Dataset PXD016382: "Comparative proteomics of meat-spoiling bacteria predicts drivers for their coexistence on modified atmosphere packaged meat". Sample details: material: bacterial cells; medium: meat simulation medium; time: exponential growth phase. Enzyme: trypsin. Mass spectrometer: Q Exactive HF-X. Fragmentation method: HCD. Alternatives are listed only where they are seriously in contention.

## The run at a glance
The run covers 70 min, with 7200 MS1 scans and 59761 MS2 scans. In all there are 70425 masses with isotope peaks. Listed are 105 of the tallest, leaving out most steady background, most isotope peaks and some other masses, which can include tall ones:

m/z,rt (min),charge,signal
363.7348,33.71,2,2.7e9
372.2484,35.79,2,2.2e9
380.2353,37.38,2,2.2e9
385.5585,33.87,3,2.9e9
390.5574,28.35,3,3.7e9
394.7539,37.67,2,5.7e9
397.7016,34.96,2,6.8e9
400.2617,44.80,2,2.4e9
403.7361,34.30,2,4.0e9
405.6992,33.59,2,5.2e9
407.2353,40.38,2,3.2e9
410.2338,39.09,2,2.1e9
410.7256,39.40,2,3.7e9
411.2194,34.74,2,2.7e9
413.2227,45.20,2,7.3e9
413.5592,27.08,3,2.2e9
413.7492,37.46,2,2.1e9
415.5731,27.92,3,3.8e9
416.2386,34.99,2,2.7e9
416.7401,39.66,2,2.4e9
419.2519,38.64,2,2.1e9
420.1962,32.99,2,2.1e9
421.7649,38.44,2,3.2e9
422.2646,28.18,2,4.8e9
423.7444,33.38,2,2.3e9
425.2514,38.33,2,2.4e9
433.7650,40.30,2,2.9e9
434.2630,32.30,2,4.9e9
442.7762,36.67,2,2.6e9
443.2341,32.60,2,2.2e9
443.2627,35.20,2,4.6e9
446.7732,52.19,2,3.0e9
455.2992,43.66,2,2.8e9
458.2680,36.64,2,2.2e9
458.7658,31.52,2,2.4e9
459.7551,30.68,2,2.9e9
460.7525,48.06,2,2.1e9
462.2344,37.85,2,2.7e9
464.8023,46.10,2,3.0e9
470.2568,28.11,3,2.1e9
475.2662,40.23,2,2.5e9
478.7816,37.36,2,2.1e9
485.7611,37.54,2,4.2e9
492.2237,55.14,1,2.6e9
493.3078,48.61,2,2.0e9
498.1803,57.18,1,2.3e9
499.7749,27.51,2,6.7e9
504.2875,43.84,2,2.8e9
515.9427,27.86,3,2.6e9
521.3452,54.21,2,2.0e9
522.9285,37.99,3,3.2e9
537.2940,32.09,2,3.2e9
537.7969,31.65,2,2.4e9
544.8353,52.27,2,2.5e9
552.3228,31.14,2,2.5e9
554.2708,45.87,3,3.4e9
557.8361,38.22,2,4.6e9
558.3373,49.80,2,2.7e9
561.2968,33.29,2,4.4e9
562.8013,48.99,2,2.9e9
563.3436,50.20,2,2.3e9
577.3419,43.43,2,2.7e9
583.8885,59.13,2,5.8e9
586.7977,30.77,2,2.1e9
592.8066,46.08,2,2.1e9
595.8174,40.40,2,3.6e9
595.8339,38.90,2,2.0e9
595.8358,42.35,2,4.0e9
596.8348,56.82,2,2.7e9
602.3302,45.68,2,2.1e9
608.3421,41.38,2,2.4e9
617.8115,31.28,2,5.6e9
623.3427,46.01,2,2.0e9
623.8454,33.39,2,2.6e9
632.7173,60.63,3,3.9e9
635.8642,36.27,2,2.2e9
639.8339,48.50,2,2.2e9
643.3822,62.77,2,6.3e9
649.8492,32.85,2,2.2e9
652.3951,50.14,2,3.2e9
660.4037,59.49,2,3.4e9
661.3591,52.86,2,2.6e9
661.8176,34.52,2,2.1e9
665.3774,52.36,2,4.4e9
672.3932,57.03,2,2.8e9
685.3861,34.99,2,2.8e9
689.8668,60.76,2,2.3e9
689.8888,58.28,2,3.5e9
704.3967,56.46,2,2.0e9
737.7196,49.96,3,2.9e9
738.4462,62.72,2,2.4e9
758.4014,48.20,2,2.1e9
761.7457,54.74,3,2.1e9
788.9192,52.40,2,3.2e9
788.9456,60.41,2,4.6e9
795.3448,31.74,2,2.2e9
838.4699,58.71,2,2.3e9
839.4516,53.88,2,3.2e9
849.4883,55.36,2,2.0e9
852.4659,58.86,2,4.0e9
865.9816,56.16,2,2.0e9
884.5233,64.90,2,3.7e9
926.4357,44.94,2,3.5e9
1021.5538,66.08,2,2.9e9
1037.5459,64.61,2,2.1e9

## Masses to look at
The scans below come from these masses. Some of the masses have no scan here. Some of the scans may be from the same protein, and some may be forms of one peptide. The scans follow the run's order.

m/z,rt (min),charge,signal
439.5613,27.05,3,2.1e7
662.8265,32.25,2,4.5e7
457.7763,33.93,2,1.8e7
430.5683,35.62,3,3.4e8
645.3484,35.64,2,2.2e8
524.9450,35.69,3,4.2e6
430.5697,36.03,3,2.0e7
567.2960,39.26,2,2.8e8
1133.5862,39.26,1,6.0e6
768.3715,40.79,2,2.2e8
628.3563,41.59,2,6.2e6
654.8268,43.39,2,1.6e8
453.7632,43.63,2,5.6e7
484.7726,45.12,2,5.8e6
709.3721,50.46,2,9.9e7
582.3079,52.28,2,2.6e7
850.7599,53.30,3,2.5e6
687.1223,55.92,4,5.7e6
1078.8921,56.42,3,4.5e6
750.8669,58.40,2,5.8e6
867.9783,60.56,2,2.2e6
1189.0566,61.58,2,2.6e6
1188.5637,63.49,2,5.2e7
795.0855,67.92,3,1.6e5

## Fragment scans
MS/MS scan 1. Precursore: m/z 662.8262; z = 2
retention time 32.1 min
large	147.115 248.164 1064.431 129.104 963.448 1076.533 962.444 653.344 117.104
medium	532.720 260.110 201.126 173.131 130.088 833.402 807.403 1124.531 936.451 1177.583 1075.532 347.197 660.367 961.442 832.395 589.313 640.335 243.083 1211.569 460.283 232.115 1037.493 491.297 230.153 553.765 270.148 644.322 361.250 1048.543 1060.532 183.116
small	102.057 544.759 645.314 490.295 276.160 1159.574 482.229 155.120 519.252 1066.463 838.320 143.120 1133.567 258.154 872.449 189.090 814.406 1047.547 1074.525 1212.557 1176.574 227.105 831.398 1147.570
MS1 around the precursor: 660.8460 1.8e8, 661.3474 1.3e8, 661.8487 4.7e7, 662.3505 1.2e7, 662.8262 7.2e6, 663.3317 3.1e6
Top candidate: LSSTEM(ox)AELAEK (very strong, 99%)
Peak labels:
ion	m/z
y1	147.115
y2	276.160
y3	347.197
y4	460.283
y6	660.367
y7	807.403
y8	936.451
y9	1037.493
y9^2+	519.252
y10	1124.531
y11	1211.569
b2	201.126
y1-18	129.104
y1-17	130.088
y8-64	872.449
y10-64	1060.532
y10-18^2+	553.765
y11-64	1147.570
b2-18	183.116
b3-18	270.148
a2	173.131
imm E	102.057

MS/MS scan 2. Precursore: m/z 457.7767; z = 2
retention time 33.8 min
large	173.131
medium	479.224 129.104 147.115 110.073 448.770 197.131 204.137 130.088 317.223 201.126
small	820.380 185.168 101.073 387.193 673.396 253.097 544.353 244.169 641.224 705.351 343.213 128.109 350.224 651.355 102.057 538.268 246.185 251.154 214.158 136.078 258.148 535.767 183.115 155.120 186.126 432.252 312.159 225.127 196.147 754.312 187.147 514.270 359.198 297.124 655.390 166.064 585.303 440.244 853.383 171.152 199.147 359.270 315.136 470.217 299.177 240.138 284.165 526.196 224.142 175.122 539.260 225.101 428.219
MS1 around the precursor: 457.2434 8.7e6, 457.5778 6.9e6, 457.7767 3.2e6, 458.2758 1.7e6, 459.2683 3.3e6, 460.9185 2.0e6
Top candidate: QLEGQLVK (very strong, 99%)
Peak labels:
ion	m/z
y1	147.115
y2	246.185
y3	359.270
y4^2+	244.169
y5	544.353
y6	673.396
b4	428.219
y1-18	129.104
y1-17	130.088
y6-18	655.390
b2-18	224.142
b2-17	225.127
b5-18	538.268
b6-18	651.355
a1	101.073
a2	214.158
p-18^2+	448.770
int(EGQ-18)	297.124
int(GQL)	299.177
int(EGQ)	315.136
imm E	102.057

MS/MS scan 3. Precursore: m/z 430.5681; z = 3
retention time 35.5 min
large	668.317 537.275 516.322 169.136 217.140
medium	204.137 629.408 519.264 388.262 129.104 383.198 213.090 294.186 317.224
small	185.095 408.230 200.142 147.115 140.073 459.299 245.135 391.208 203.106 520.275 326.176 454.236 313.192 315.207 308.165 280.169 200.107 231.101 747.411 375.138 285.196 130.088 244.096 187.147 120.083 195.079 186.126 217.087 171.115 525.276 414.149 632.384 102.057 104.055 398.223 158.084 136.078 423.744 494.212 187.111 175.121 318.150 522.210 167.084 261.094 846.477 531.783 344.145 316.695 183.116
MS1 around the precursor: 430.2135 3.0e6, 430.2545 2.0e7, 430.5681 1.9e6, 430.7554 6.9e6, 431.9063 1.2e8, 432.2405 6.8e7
Top candidate: NITDVDSEIKR (strong, 90%)
Peak labels:
ion	m/z
y1	175.121
y5	632.384
y5^2+	316.695
y6	747.411
y7	846.477
y7^2+	423.744
y9^2+	531.783
b5-18	525.276
a2	200.142
imm E	102.057

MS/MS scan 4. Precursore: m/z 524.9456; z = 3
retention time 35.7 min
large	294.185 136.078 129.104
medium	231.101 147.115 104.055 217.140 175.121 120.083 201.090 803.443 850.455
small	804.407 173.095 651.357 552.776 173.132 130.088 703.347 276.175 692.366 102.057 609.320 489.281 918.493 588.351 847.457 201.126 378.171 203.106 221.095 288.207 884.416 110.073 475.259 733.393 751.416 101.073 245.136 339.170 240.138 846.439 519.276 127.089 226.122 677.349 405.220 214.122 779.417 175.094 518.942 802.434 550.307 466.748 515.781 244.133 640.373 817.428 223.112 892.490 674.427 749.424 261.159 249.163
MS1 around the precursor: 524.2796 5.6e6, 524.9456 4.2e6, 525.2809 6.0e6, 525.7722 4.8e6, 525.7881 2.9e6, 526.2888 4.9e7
Top candidate: QNLLGDKTGDNEIR (strong, 90%)
Peak labels:
ion	m/z
y1	175.121
y2	288.207
y6	703.347
y8^2+	466.748
y10^2+	552.776
y11^2+	609.320
b3-17	339.170
b7-18	751.416
a1	101.073
p-18^3+	518.942
imm E	102.057
p-18^3+ isotope	519.276
Further peaks fit a co-eluting peptide: AEAQTFIDR [z=2] - b2 201.090, y4 550.307, y5 651.357, y6 779.417, y7 850.455

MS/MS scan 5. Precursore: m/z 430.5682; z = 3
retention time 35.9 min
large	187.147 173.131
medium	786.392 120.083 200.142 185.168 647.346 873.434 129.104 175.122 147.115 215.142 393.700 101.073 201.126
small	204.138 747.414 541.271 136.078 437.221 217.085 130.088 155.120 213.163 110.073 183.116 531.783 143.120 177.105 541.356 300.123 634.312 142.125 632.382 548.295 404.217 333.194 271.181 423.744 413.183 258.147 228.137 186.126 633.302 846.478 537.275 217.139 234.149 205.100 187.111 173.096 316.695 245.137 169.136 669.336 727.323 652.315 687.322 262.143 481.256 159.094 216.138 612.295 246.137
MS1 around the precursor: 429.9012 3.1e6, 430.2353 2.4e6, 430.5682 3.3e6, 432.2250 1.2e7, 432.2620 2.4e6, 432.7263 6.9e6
Same precursor as scan 3 and at about the same time. Shared peaks include scan 3's y1, y5, y5^2+, y6, y7, y7^2+ and y9^2+.
Top candidate: NITDVDSEIKR (strong, 90%)
Peak labels:
ion	m/z
y1	175.122
y5	632.382
y5^2+	316.695
y6	747.414
y7	846.478
y7^2+	423.744
y8^2+	481.256
y9^2+	531.783
b2	228.137
a2	200.142

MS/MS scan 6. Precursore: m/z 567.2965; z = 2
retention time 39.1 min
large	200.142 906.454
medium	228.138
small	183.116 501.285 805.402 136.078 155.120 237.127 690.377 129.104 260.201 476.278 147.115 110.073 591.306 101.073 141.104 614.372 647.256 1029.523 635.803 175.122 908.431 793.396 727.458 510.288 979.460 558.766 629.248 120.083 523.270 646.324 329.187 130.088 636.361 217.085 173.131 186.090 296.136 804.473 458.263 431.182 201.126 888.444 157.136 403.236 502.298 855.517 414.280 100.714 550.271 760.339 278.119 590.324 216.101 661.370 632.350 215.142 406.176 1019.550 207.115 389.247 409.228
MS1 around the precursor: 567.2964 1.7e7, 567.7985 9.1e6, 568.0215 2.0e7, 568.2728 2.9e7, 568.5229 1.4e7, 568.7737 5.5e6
Against scan 3, this peptide measures about 156.10 Da lighter. Shifted by that mass: that scan's y5 to 476.278 (y4 here), y6 to 591.306 (y5 here), y7 to 690.377 (y6 here).
Top candidate: NITDVDSEIK (very strong, 99%)
Peak labels:
ion	m/z
y1	147.115
y2	260.201
y3	389.247
y4	476.278
y5	591.306
y6	690.377
y7	805.402
y8	906.454
y9	1019.550
b2	228.138
b3	329.187
y1-18	129.104
y1-17	130.088
y4-18	458.263
y8-18	888.444
a2	200.142
int(IT)	215.142
int(TD)	217.085
int(TDVD)	431.182

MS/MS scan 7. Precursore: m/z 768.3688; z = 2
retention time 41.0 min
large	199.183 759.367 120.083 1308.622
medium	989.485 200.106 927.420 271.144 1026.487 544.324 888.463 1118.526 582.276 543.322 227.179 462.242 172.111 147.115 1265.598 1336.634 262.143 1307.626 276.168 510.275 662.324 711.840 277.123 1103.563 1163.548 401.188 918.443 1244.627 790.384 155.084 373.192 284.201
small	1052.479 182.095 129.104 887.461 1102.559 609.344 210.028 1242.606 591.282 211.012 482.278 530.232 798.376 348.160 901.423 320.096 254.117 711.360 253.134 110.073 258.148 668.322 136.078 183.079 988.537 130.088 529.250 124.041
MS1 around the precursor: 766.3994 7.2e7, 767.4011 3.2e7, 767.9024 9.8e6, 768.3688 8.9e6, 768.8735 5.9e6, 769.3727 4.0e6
Top candidate: QAAFEAQQAEWEK (very strong, 99%)
Peak labels:
ion	m/z
y1	147.115
y3	462.242
y4	591.282
y5	662.324
y6	790.384
y7	918.443
y8	989.485
y9	1118.526
y10	1265.598
y11	1336.634
b2	200.106
b3	271.144
y1-18	129.104
y1-17	130.088
y2-18	258.148
y7-17	901.423
b2-18	182.095
b2-17	183.079
b3-18	253.134
b3-17	254.117
b4-17	401.188
b5-18	529.250
b5-17	530.232
a2	172.111
p-18^2+	759.367
int(FE)	277.123
int(AFE)	348.160
imm F	120.083

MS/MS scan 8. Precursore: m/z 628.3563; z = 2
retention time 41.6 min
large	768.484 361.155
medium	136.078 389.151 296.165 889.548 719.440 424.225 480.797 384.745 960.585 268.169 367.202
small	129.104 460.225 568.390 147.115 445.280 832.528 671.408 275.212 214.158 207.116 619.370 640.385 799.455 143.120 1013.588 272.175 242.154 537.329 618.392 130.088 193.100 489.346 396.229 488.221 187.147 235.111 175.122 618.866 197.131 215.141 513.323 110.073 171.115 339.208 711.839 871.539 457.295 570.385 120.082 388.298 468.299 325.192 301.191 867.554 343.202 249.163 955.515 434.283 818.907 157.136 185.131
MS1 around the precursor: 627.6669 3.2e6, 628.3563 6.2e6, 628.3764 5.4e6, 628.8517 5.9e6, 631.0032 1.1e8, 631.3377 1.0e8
Top candidate: (pyro)-QGGYVPTIRPGK (strong, 90%)
Peak labels:
ion	m/z
y1	147.115
y3	301.191
y4	457.295
y5	570.385
y7	768.484
y7^2+	384.745
y8	867.554
y8^2+	434.283
b4	389.151
b5	488.221
b9	955.515
y1-18	129.104
y1-17	130.088
y9-17	1013.588
a4	361.155
a5	460.225
int(PTIR)	468.299
imm Y	136.078

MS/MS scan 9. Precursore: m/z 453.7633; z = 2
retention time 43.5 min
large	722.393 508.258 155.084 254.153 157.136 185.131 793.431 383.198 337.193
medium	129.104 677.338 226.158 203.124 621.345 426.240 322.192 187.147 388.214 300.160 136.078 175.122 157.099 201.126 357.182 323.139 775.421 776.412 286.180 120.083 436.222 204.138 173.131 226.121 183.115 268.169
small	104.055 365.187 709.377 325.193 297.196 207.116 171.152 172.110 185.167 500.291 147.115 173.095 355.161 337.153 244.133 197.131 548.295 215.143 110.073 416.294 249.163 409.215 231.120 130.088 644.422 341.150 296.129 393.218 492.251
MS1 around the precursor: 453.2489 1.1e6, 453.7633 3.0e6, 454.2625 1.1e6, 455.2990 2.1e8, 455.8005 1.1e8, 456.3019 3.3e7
Top candidate: IATLGEFR (very strong, 99%)
Peak labels:
ion	m/z
y1	175.122
y2	322.192
y4	508.258
y5	621.345
y6	722.393
y7	793.431
b2	185.131
b3	286.180
y7-18	775.421
y7-17	776.412
y7-18^2+	388.214
b3-18	268.169
a2	157.136
int(LGE)	300.160
imm F	120.083

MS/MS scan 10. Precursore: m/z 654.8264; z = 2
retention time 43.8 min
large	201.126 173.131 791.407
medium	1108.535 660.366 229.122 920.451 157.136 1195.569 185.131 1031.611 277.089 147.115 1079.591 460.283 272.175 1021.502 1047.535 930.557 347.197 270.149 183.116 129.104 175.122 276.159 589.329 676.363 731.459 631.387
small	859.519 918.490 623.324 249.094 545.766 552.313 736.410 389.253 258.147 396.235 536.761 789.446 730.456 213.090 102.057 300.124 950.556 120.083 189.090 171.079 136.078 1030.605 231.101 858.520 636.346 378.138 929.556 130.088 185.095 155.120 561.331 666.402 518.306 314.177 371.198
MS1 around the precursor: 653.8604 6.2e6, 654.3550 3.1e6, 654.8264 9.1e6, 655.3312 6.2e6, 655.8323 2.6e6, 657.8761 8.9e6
Relative to scan 1, the neutral mass is about 16.00 Da lighter. Recurring here: scan 1's b2, y1, y2, y3, y4 and y6. Moved by the same mass: scan 1's y7 to 791.407, y8 to 920.451, y9 to 1021.502, y10 to 1108.535, y11 to 1195.569.
Top candidate: LSSTEMAELAEK (strong, 90%)
Peak labels:
ion	m/z
y1	147.115
y2	276.159
y3	347.197
y4	460.283
y5	589.329
y6	660.366
y7	791.407
y8	920.451
y9	1021.502
y10	1108.535
y11	1195.569
b2	201.126
y1-18	129.104
y1-17	130.088
y2-18	258.147
y10-18^2+	545.766
b2-18	183.116
b3-18	270.149
b4-18	371.198
a2	173.131
int(LA-28)	157.136
int(ST-18)	171.079
int(LA)	185.131
int(ST)	189.090
int(TE-18)	213.090
int(TE)	231.101
int(AEL)	314.177
imm E	102.057

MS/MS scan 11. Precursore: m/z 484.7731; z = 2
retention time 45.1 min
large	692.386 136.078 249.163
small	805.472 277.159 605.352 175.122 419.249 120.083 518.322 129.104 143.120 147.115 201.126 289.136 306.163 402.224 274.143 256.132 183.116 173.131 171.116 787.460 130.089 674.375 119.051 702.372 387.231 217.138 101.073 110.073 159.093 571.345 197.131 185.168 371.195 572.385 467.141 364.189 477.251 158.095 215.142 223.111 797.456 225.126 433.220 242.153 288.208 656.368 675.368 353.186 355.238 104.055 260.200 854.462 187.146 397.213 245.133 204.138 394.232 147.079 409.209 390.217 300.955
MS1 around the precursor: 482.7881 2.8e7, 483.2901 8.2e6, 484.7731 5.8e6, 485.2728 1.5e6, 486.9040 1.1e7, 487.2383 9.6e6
Top candidate: YLSSVLMR (strong, 95%)
Peak labels:
ion	m/z
y1	175.122
y2	306.163
y3	419.249
y4	518.322
y5	605.352
y6	692.386
y7	805.472
b2	277.159
b3	364.189
y1-17	158.095
y2-17	289.136
y3-17	402.224
y6-18	674.375
y7-18	787.460
y7-18^2+	394.232
a2	249.163
int(LS-28)	173.131
int(LS-18)	183.116
int(LS)	201.126
int(LM-28)	217.138
int(LM)	245.133
int(SSV-18)	256.132
int(SSV)	274.143
int(LSSV)	387.231
imm M	104.055
imm Y	136.078

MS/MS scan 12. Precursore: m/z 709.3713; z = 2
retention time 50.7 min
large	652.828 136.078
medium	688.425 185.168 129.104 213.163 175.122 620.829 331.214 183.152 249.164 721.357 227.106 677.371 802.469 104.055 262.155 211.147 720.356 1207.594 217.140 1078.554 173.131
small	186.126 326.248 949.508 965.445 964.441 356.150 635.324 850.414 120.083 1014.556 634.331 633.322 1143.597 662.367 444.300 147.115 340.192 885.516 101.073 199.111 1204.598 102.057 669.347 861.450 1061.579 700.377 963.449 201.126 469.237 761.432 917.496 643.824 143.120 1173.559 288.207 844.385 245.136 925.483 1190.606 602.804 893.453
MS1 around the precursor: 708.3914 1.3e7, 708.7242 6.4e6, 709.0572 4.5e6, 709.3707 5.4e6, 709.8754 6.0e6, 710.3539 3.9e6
Top candidate: LPEEM(ox)NPFLGVR (very strong, 99%)
Peak labels:
ion	m/z
y1	175.122
y3	331.214
y4	444.300
y6	688.425
y7	802.469
y8	949.508
y9	1078.554
y10	1207.594
y11^2+	652.828
b2	211.147
b3	340.192
b4	469.237
y9-64	1014.556
y10-64	1143.597
y11-64^2+	620.829
y11-18^2+	643.824
a2	183.152
p-64^2+	677.371
int(PEE)	356.150
imm E	102.057
imm M	104.055
imm F	120.083

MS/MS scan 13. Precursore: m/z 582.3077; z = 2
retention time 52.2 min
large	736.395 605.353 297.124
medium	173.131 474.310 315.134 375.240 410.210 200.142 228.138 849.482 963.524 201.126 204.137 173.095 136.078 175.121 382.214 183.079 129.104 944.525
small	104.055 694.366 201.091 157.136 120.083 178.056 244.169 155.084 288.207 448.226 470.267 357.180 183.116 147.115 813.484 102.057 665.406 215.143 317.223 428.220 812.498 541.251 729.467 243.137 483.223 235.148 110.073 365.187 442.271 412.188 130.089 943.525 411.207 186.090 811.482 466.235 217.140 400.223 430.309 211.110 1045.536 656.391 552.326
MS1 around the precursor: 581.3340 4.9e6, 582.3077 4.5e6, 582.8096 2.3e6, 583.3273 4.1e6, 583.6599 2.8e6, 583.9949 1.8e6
Top candidate: EANLMMVSLR (very strong, 99%)
Peak labels:
ion	m/z
y1	175.121
y2	288.207
y3	375.240
y4	474.310
y5	605.353
y6	736.395
y7	849.482
y8	963.524
b2	201.091
b3	315.134
b4	428.220
b2-18	183.079
b3-18	297.124
b4-18	410.210
b5-18	541.251
a1	102.057
a2	173.095
a4	400.223
int(SL-28)	173.131
int(SL-18)	183.116
int(AN)	186.090
int(NL-28)	200.142
int(SL)	201.126
int(NL)	228.138
imm M	104.055

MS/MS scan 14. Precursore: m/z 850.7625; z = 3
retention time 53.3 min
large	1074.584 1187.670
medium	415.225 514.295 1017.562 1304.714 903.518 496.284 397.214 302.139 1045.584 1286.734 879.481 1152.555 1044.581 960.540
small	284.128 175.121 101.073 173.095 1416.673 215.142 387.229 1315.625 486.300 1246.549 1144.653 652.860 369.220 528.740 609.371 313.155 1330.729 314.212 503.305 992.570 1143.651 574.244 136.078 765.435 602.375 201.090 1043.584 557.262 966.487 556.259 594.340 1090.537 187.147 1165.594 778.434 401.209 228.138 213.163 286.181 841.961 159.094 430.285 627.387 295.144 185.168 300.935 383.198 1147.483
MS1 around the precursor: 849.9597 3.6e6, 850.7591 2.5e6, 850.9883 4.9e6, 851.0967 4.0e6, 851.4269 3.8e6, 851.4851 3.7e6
Top candidate: NEM(ox)ALHFQC(cam)VPSQINYVINTR (strong, 90%)
Peak labels:
ion	m/z
y1	175.121
y4	503.305
y5	602.375
y6	765.435
y7	879.481
y8	992.570
y11	1304.714
y11^2+	652.860
b9	1147.483
b9^2+	574.244
b10	1246.549
imm Q	101.073
imm Y	136.078

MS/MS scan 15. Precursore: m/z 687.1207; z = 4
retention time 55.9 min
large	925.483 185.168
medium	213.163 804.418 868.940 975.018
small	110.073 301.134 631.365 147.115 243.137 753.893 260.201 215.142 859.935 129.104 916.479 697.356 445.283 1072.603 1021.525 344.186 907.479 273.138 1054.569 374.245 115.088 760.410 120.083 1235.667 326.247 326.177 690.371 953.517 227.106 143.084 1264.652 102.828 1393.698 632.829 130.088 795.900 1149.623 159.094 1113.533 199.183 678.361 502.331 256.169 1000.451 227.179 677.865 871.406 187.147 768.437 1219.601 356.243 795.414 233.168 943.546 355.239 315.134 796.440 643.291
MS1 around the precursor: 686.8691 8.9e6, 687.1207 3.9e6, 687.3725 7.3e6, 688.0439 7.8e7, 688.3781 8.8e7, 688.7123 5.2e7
Top candidate: AAIFDAHLLVAQDPEVTGQIEEHIK at M+1 (moderate, 80%); AAIFDAHLLVAQ(deam)DPEVTGQIEEHIK (very weak, 5%)
A deamidated peptide is hard to tell from a heavier isotope of the unmodified one.
Peak labels (first sequence):
ion	m/z
y1	147.115
y2	260.201
y6	768.437
y8	953.517
y9	1054.569
y12^2+	690.371
b2	143.084
b3	256.169
y1-18	129.104
y1-17	130.088
b18-17^2+	916.479
a2	115.088
imm H	110.073
imm F	120.083

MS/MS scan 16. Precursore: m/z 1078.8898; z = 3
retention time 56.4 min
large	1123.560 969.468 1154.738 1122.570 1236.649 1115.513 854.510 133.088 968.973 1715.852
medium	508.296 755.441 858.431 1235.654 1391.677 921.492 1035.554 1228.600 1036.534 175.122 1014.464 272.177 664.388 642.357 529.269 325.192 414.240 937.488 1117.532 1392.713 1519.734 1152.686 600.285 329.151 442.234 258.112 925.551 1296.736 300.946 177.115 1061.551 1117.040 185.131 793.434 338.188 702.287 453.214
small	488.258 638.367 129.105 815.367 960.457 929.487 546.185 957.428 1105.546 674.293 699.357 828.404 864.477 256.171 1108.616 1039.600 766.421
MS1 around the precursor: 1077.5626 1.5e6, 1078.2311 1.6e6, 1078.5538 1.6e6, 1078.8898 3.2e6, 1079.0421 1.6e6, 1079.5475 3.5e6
Top candidate: DGKEVLLVANIGSPGDM(ox)EGVISN(deam)GAEGVGLYR at M+1 (moderate, 75%); DGKEVLLVANIGSPGDM(ox)EGVISNGAEGVGLYR at M+2 (very weak, 10%)
A deamidated peptide is hard to tell from a heavier isotope of the unmodified one.
Peak labels (first sequence):
ion	m/z
y1	175.122
y2	338.188
y4	508.296
y6	664.388
y7	793.434
y8	864.477
y9	921.492
y11	1123.560
y12	1236.649
y19^2+	969.468
b5	529.269
b6	642.357
b7	755.441
b8	854.510
b9	925.551
b10	1039.600
b11	1152.686
b13	1296.736
y11-18	1105.546
y19-18^2+	960.457
int(GAE)	258.112
int(GKEV)	414.240

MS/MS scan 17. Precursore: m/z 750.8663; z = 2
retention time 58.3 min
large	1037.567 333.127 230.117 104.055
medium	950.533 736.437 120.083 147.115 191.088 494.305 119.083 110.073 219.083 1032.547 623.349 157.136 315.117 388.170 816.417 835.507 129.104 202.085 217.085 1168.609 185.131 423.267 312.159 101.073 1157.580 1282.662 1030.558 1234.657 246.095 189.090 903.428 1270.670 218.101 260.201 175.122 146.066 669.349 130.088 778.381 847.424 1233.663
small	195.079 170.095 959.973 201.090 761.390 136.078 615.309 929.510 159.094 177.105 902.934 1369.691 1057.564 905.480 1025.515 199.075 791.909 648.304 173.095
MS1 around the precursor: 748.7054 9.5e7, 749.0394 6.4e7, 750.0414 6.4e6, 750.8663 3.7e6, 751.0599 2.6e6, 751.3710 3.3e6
Top candidate: MSNMSDVIEAYIK (very strong, 99%)
Peak labels:
ion	m/z
y1	147.115
y2	260.201
y3	423.267
y4	494.305
y5	623.349
y6	736.437
y7	835.507
y8	950.533
y9	1037.567
y10	1168.609
y11	1282.662
y12	1369.691
b2	219.083
b3	333.127
y1-18	129.104
y1-17	130.088
b3-18	315.117
a2	191.088
int(EA-28)	173.095
int(EA)	201.090
int(SN)	202.085
int(NM-28)	218.101
int(NM)	246.095
imm M	104.055
imm Y	136.078
Further peaks fit a co-eluting peptide: VSEEQLFYLMSR [z=2] - y1 175.122, y5 669.349, y6 816.417, y7 929.510, y8 1057.564

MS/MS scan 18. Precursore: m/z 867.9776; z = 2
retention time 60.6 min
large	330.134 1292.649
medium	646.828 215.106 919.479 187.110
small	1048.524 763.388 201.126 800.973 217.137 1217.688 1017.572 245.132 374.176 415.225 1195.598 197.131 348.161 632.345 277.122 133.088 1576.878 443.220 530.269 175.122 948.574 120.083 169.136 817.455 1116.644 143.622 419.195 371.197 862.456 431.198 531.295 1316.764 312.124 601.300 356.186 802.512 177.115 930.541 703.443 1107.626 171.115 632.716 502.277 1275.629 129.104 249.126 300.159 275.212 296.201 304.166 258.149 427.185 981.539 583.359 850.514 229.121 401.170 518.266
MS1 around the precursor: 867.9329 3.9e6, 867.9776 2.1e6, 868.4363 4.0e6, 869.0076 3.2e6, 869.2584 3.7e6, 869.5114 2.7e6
Top candidate: FEAAVTVSISELEAIR (strong, 90%)
Peak labels:
ion	m/z
y1	175.122
y7	817.455
y8	930.541
y9	1017.572
y10	1116.644
y11	1217.688
y12	1316.764
b2	277.122
b3	348.161
b4	419.195
b5	518.266
y5-18	583.359
b6-18	601.300
a2	249.126
imm F	120.083
Further peaks fit a co-eluting peptide: DVDIPFEGVMTNIER [z=2] - b2 215.106, y2 304.166, b3 330.134, b4 443.220, y4 531.295, y5 632.345, y6 763.388, y7 862.456, y8 919.479, y9 1048.524, y10 1195.598, y11 1292.649

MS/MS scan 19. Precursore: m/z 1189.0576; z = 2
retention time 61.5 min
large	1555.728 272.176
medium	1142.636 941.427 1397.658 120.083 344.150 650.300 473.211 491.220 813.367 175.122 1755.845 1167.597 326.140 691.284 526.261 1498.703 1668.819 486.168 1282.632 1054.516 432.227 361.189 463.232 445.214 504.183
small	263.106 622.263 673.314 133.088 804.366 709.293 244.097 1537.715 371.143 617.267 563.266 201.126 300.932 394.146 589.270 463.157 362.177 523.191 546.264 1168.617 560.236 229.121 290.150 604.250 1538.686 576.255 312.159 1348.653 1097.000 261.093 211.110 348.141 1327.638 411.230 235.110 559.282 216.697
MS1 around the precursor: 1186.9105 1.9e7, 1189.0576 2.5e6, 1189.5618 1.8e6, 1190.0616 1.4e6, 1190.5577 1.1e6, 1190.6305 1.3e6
Top candidate: EVDFMSIGTN(deam)DLIQYSMAADR (very strong, 99%)
Peak labels:
ion	m/z
y1	175.122
y2	290.150
y3	361.189
y4	432.227
y5	563.266
y6	650.300
y7	813.367
y8	941.427
y9	1054.516
y10	1167.597
y11	1282.632
y12	1397.658
y13	1498.703
y14	1555.728
y15	1668.819
y16	1755.845
b2	229.121
b3	344.150
b4	491.220
b5	622.263
b6	709.293
y14-18	1537.715
b2-18	211.110
b3-18	326.140
b4-18	473.211
b5-18	604.250
b6-18	691.284
b7-18	804.366
a2	201.126
int(DF-28)	235.110
int(DF)	263.106
int(VDF)	362.177
int(DFM)	394.146
imm F	120.083

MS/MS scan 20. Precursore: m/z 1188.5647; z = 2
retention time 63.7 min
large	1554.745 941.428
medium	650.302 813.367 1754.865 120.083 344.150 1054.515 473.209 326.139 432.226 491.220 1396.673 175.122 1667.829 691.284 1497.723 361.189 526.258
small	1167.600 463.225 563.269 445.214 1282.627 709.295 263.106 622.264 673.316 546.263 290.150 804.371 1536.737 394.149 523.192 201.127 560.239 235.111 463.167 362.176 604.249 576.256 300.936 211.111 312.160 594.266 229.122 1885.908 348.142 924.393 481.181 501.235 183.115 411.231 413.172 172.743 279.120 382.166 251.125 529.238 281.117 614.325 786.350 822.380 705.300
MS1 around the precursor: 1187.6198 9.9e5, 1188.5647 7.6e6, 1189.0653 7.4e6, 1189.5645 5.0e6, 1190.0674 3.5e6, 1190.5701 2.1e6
Relative to scan 19, the neutral mass is about 0.99 Da lighter. Shared peaks include scan 19's y4, y5, y6, y7, y8, y9, y10 and y11. Shifted by that mass: scan 19's y12 to 1396.673, y13 to 1497.723, y14 to 1554.745, y15 to 1667.829, y16 to 1754.865.
Top candidate: EVDFMSIGTNDLIQYSMAADR (very strong, 99%)
Peak labels:
ion	m/z
y1	175.122
y2	290.150
y3	361.189
y4	432.226
y5	563.269
y6	650.302
y7	813.367
y8	941.428
y9	1054.515
y10	1167.600
y11	1282.627
y12	1396.673
y13	1497.723
y14	1554.745
y15	1667.829
y16	1754.865
y17	1885.908
b2	229.122
b3	344.150
b4	491.220
b5	622.264
b6	709.295
b7	822.380
y8-17	924.393
y14-18	1536.737
b2-18	211.111
b3-18	326.139
b4-18	473.209
b5-18	604.249
b6-18	691.284
b7-18	804.371
a2	201.127
a4	463.225
a5	594.266
int(DF-28)	235.111
int(FM-28)	251.125
int(DF)	263.106
int(FM)	279.120
int(VDF)	362.176
int(DFM)	394.149
int(DFMS)	481.181
imm F	120.083

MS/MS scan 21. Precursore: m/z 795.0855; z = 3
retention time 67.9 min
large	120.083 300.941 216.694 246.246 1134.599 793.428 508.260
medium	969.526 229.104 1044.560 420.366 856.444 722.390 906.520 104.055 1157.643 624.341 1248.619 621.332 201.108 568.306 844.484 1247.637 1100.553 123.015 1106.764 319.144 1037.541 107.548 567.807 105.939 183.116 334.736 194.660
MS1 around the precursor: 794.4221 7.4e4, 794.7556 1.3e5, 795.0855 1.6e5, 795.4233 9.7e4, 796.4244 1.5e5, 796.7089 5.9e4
Top candidate: ASVYGHLQIMFPMIATLGEFR at M+2 (very strong, 99%)
Peak labels:
ion	m/z
y4	508.260
y5	621.332
y6	722.390
y7	793.428
y8	906.520
y9	1037.541
y10	1134.599
y10^2+	567.807
b8	856.444
b9	969.526
b10	1100.553
b11	1247.637
int(PM-28)	201.108
int(PM)	229.104
imm M	104.055
imm F	120.083
y10^2+ isotope	568.306

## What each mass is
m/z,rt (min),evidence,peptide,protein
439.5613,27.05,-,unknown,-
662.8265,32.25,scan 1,LSSTEM(ox)AELAEK,ptsI
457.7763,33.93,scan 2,QLEGQLVK,secY
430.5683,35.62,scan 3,NITDVDSEIKR,ptsI
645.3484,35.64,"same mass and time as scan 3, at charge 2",NITDVDSEIKR,ptsI
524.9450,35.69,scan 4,QNLLGDKTGDNEIR,Transcriptional regulator CtsR (A0A291C1A4)
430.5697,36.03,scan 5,NITDVDSEIKR,ptsI
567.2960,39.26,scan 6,NITDVDSEIK,ptsI
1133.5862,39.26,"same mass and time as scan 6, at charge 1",NITDVDSEIK,ptsI
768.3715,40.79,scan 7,QAAFEAQQAEWEK,ptsI
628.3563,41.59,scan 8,(pyro)-QGGYVPTIRPGK,secY
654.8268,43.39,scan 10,LSSTEMAELAEK,ptsI
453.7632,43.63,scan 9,IATLGEFR,ptsI
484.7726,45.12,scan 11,YLSSVLMR,secY
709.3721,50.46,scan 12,LPEEM(ox)NPFLGVR,ptsI
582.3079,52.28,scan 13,EANLMMVSLR,Transcriptional regulator CtsR (A0A291C1A4)
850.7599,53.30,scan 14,NEM(ox)ALHFQC(cam)VPSQINYVINTR,Transcriptional regulator CtsR (A0A291C1A4)
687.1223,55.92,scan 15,AAIFDAHLLVAQDPEVTGQIEEHIK at M+1 (uncertain),ptsI
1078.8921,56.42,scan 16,DGKEVLLVANIGSPGDM(ox)EGVISN(deam)GAEGVGLYR at M+1 (uncertain),ptsI
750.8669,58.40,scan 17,MSNMSDVIEAYIK,Transcriptional regulator CtsR (A0A291C1A4)
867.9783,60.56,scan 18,FEAAVTVSISELEAIR,ptsI
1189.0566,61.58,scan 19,EVDFMSIGTN(deam)DLIQYSMAADR,ptsI
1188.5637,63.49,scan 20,EVDFMSIGTNDLIQYSMAADR,ptsI
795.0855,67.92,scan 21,ASVYGHLQIMFPMIATLGEFR at M+2,ptsI

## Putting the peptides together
- Scans 1, 3, 5, 6, 7, 9, 10, 12, 15, 16, 18, 19, 20 and 21: 11 peptides of Phosphoenolpyruvate-protein phosphotransferase (ptsI, A0A2X0QXN3). These scans cover residues 34-60, 72-96, 244-256, 266-297, 349-360, 382-402, 447-467 and 542-553 of its 572 residues.
- Scans 2, 8 and 11: 3 peptides of Protein translocase subunit SecY (secY, A0A1D2JVC3). These scans cover residues 344-355, 360-367 and 416-423 of its 431 residues.
- Scans 4, 13, 14 and 17: 4 peptides of Transcriptional regulator CtsR (CNY62_06325, A0A291C1A4). These scans cover residues 3-15, 29-49 and 116-139 of its 154 residues.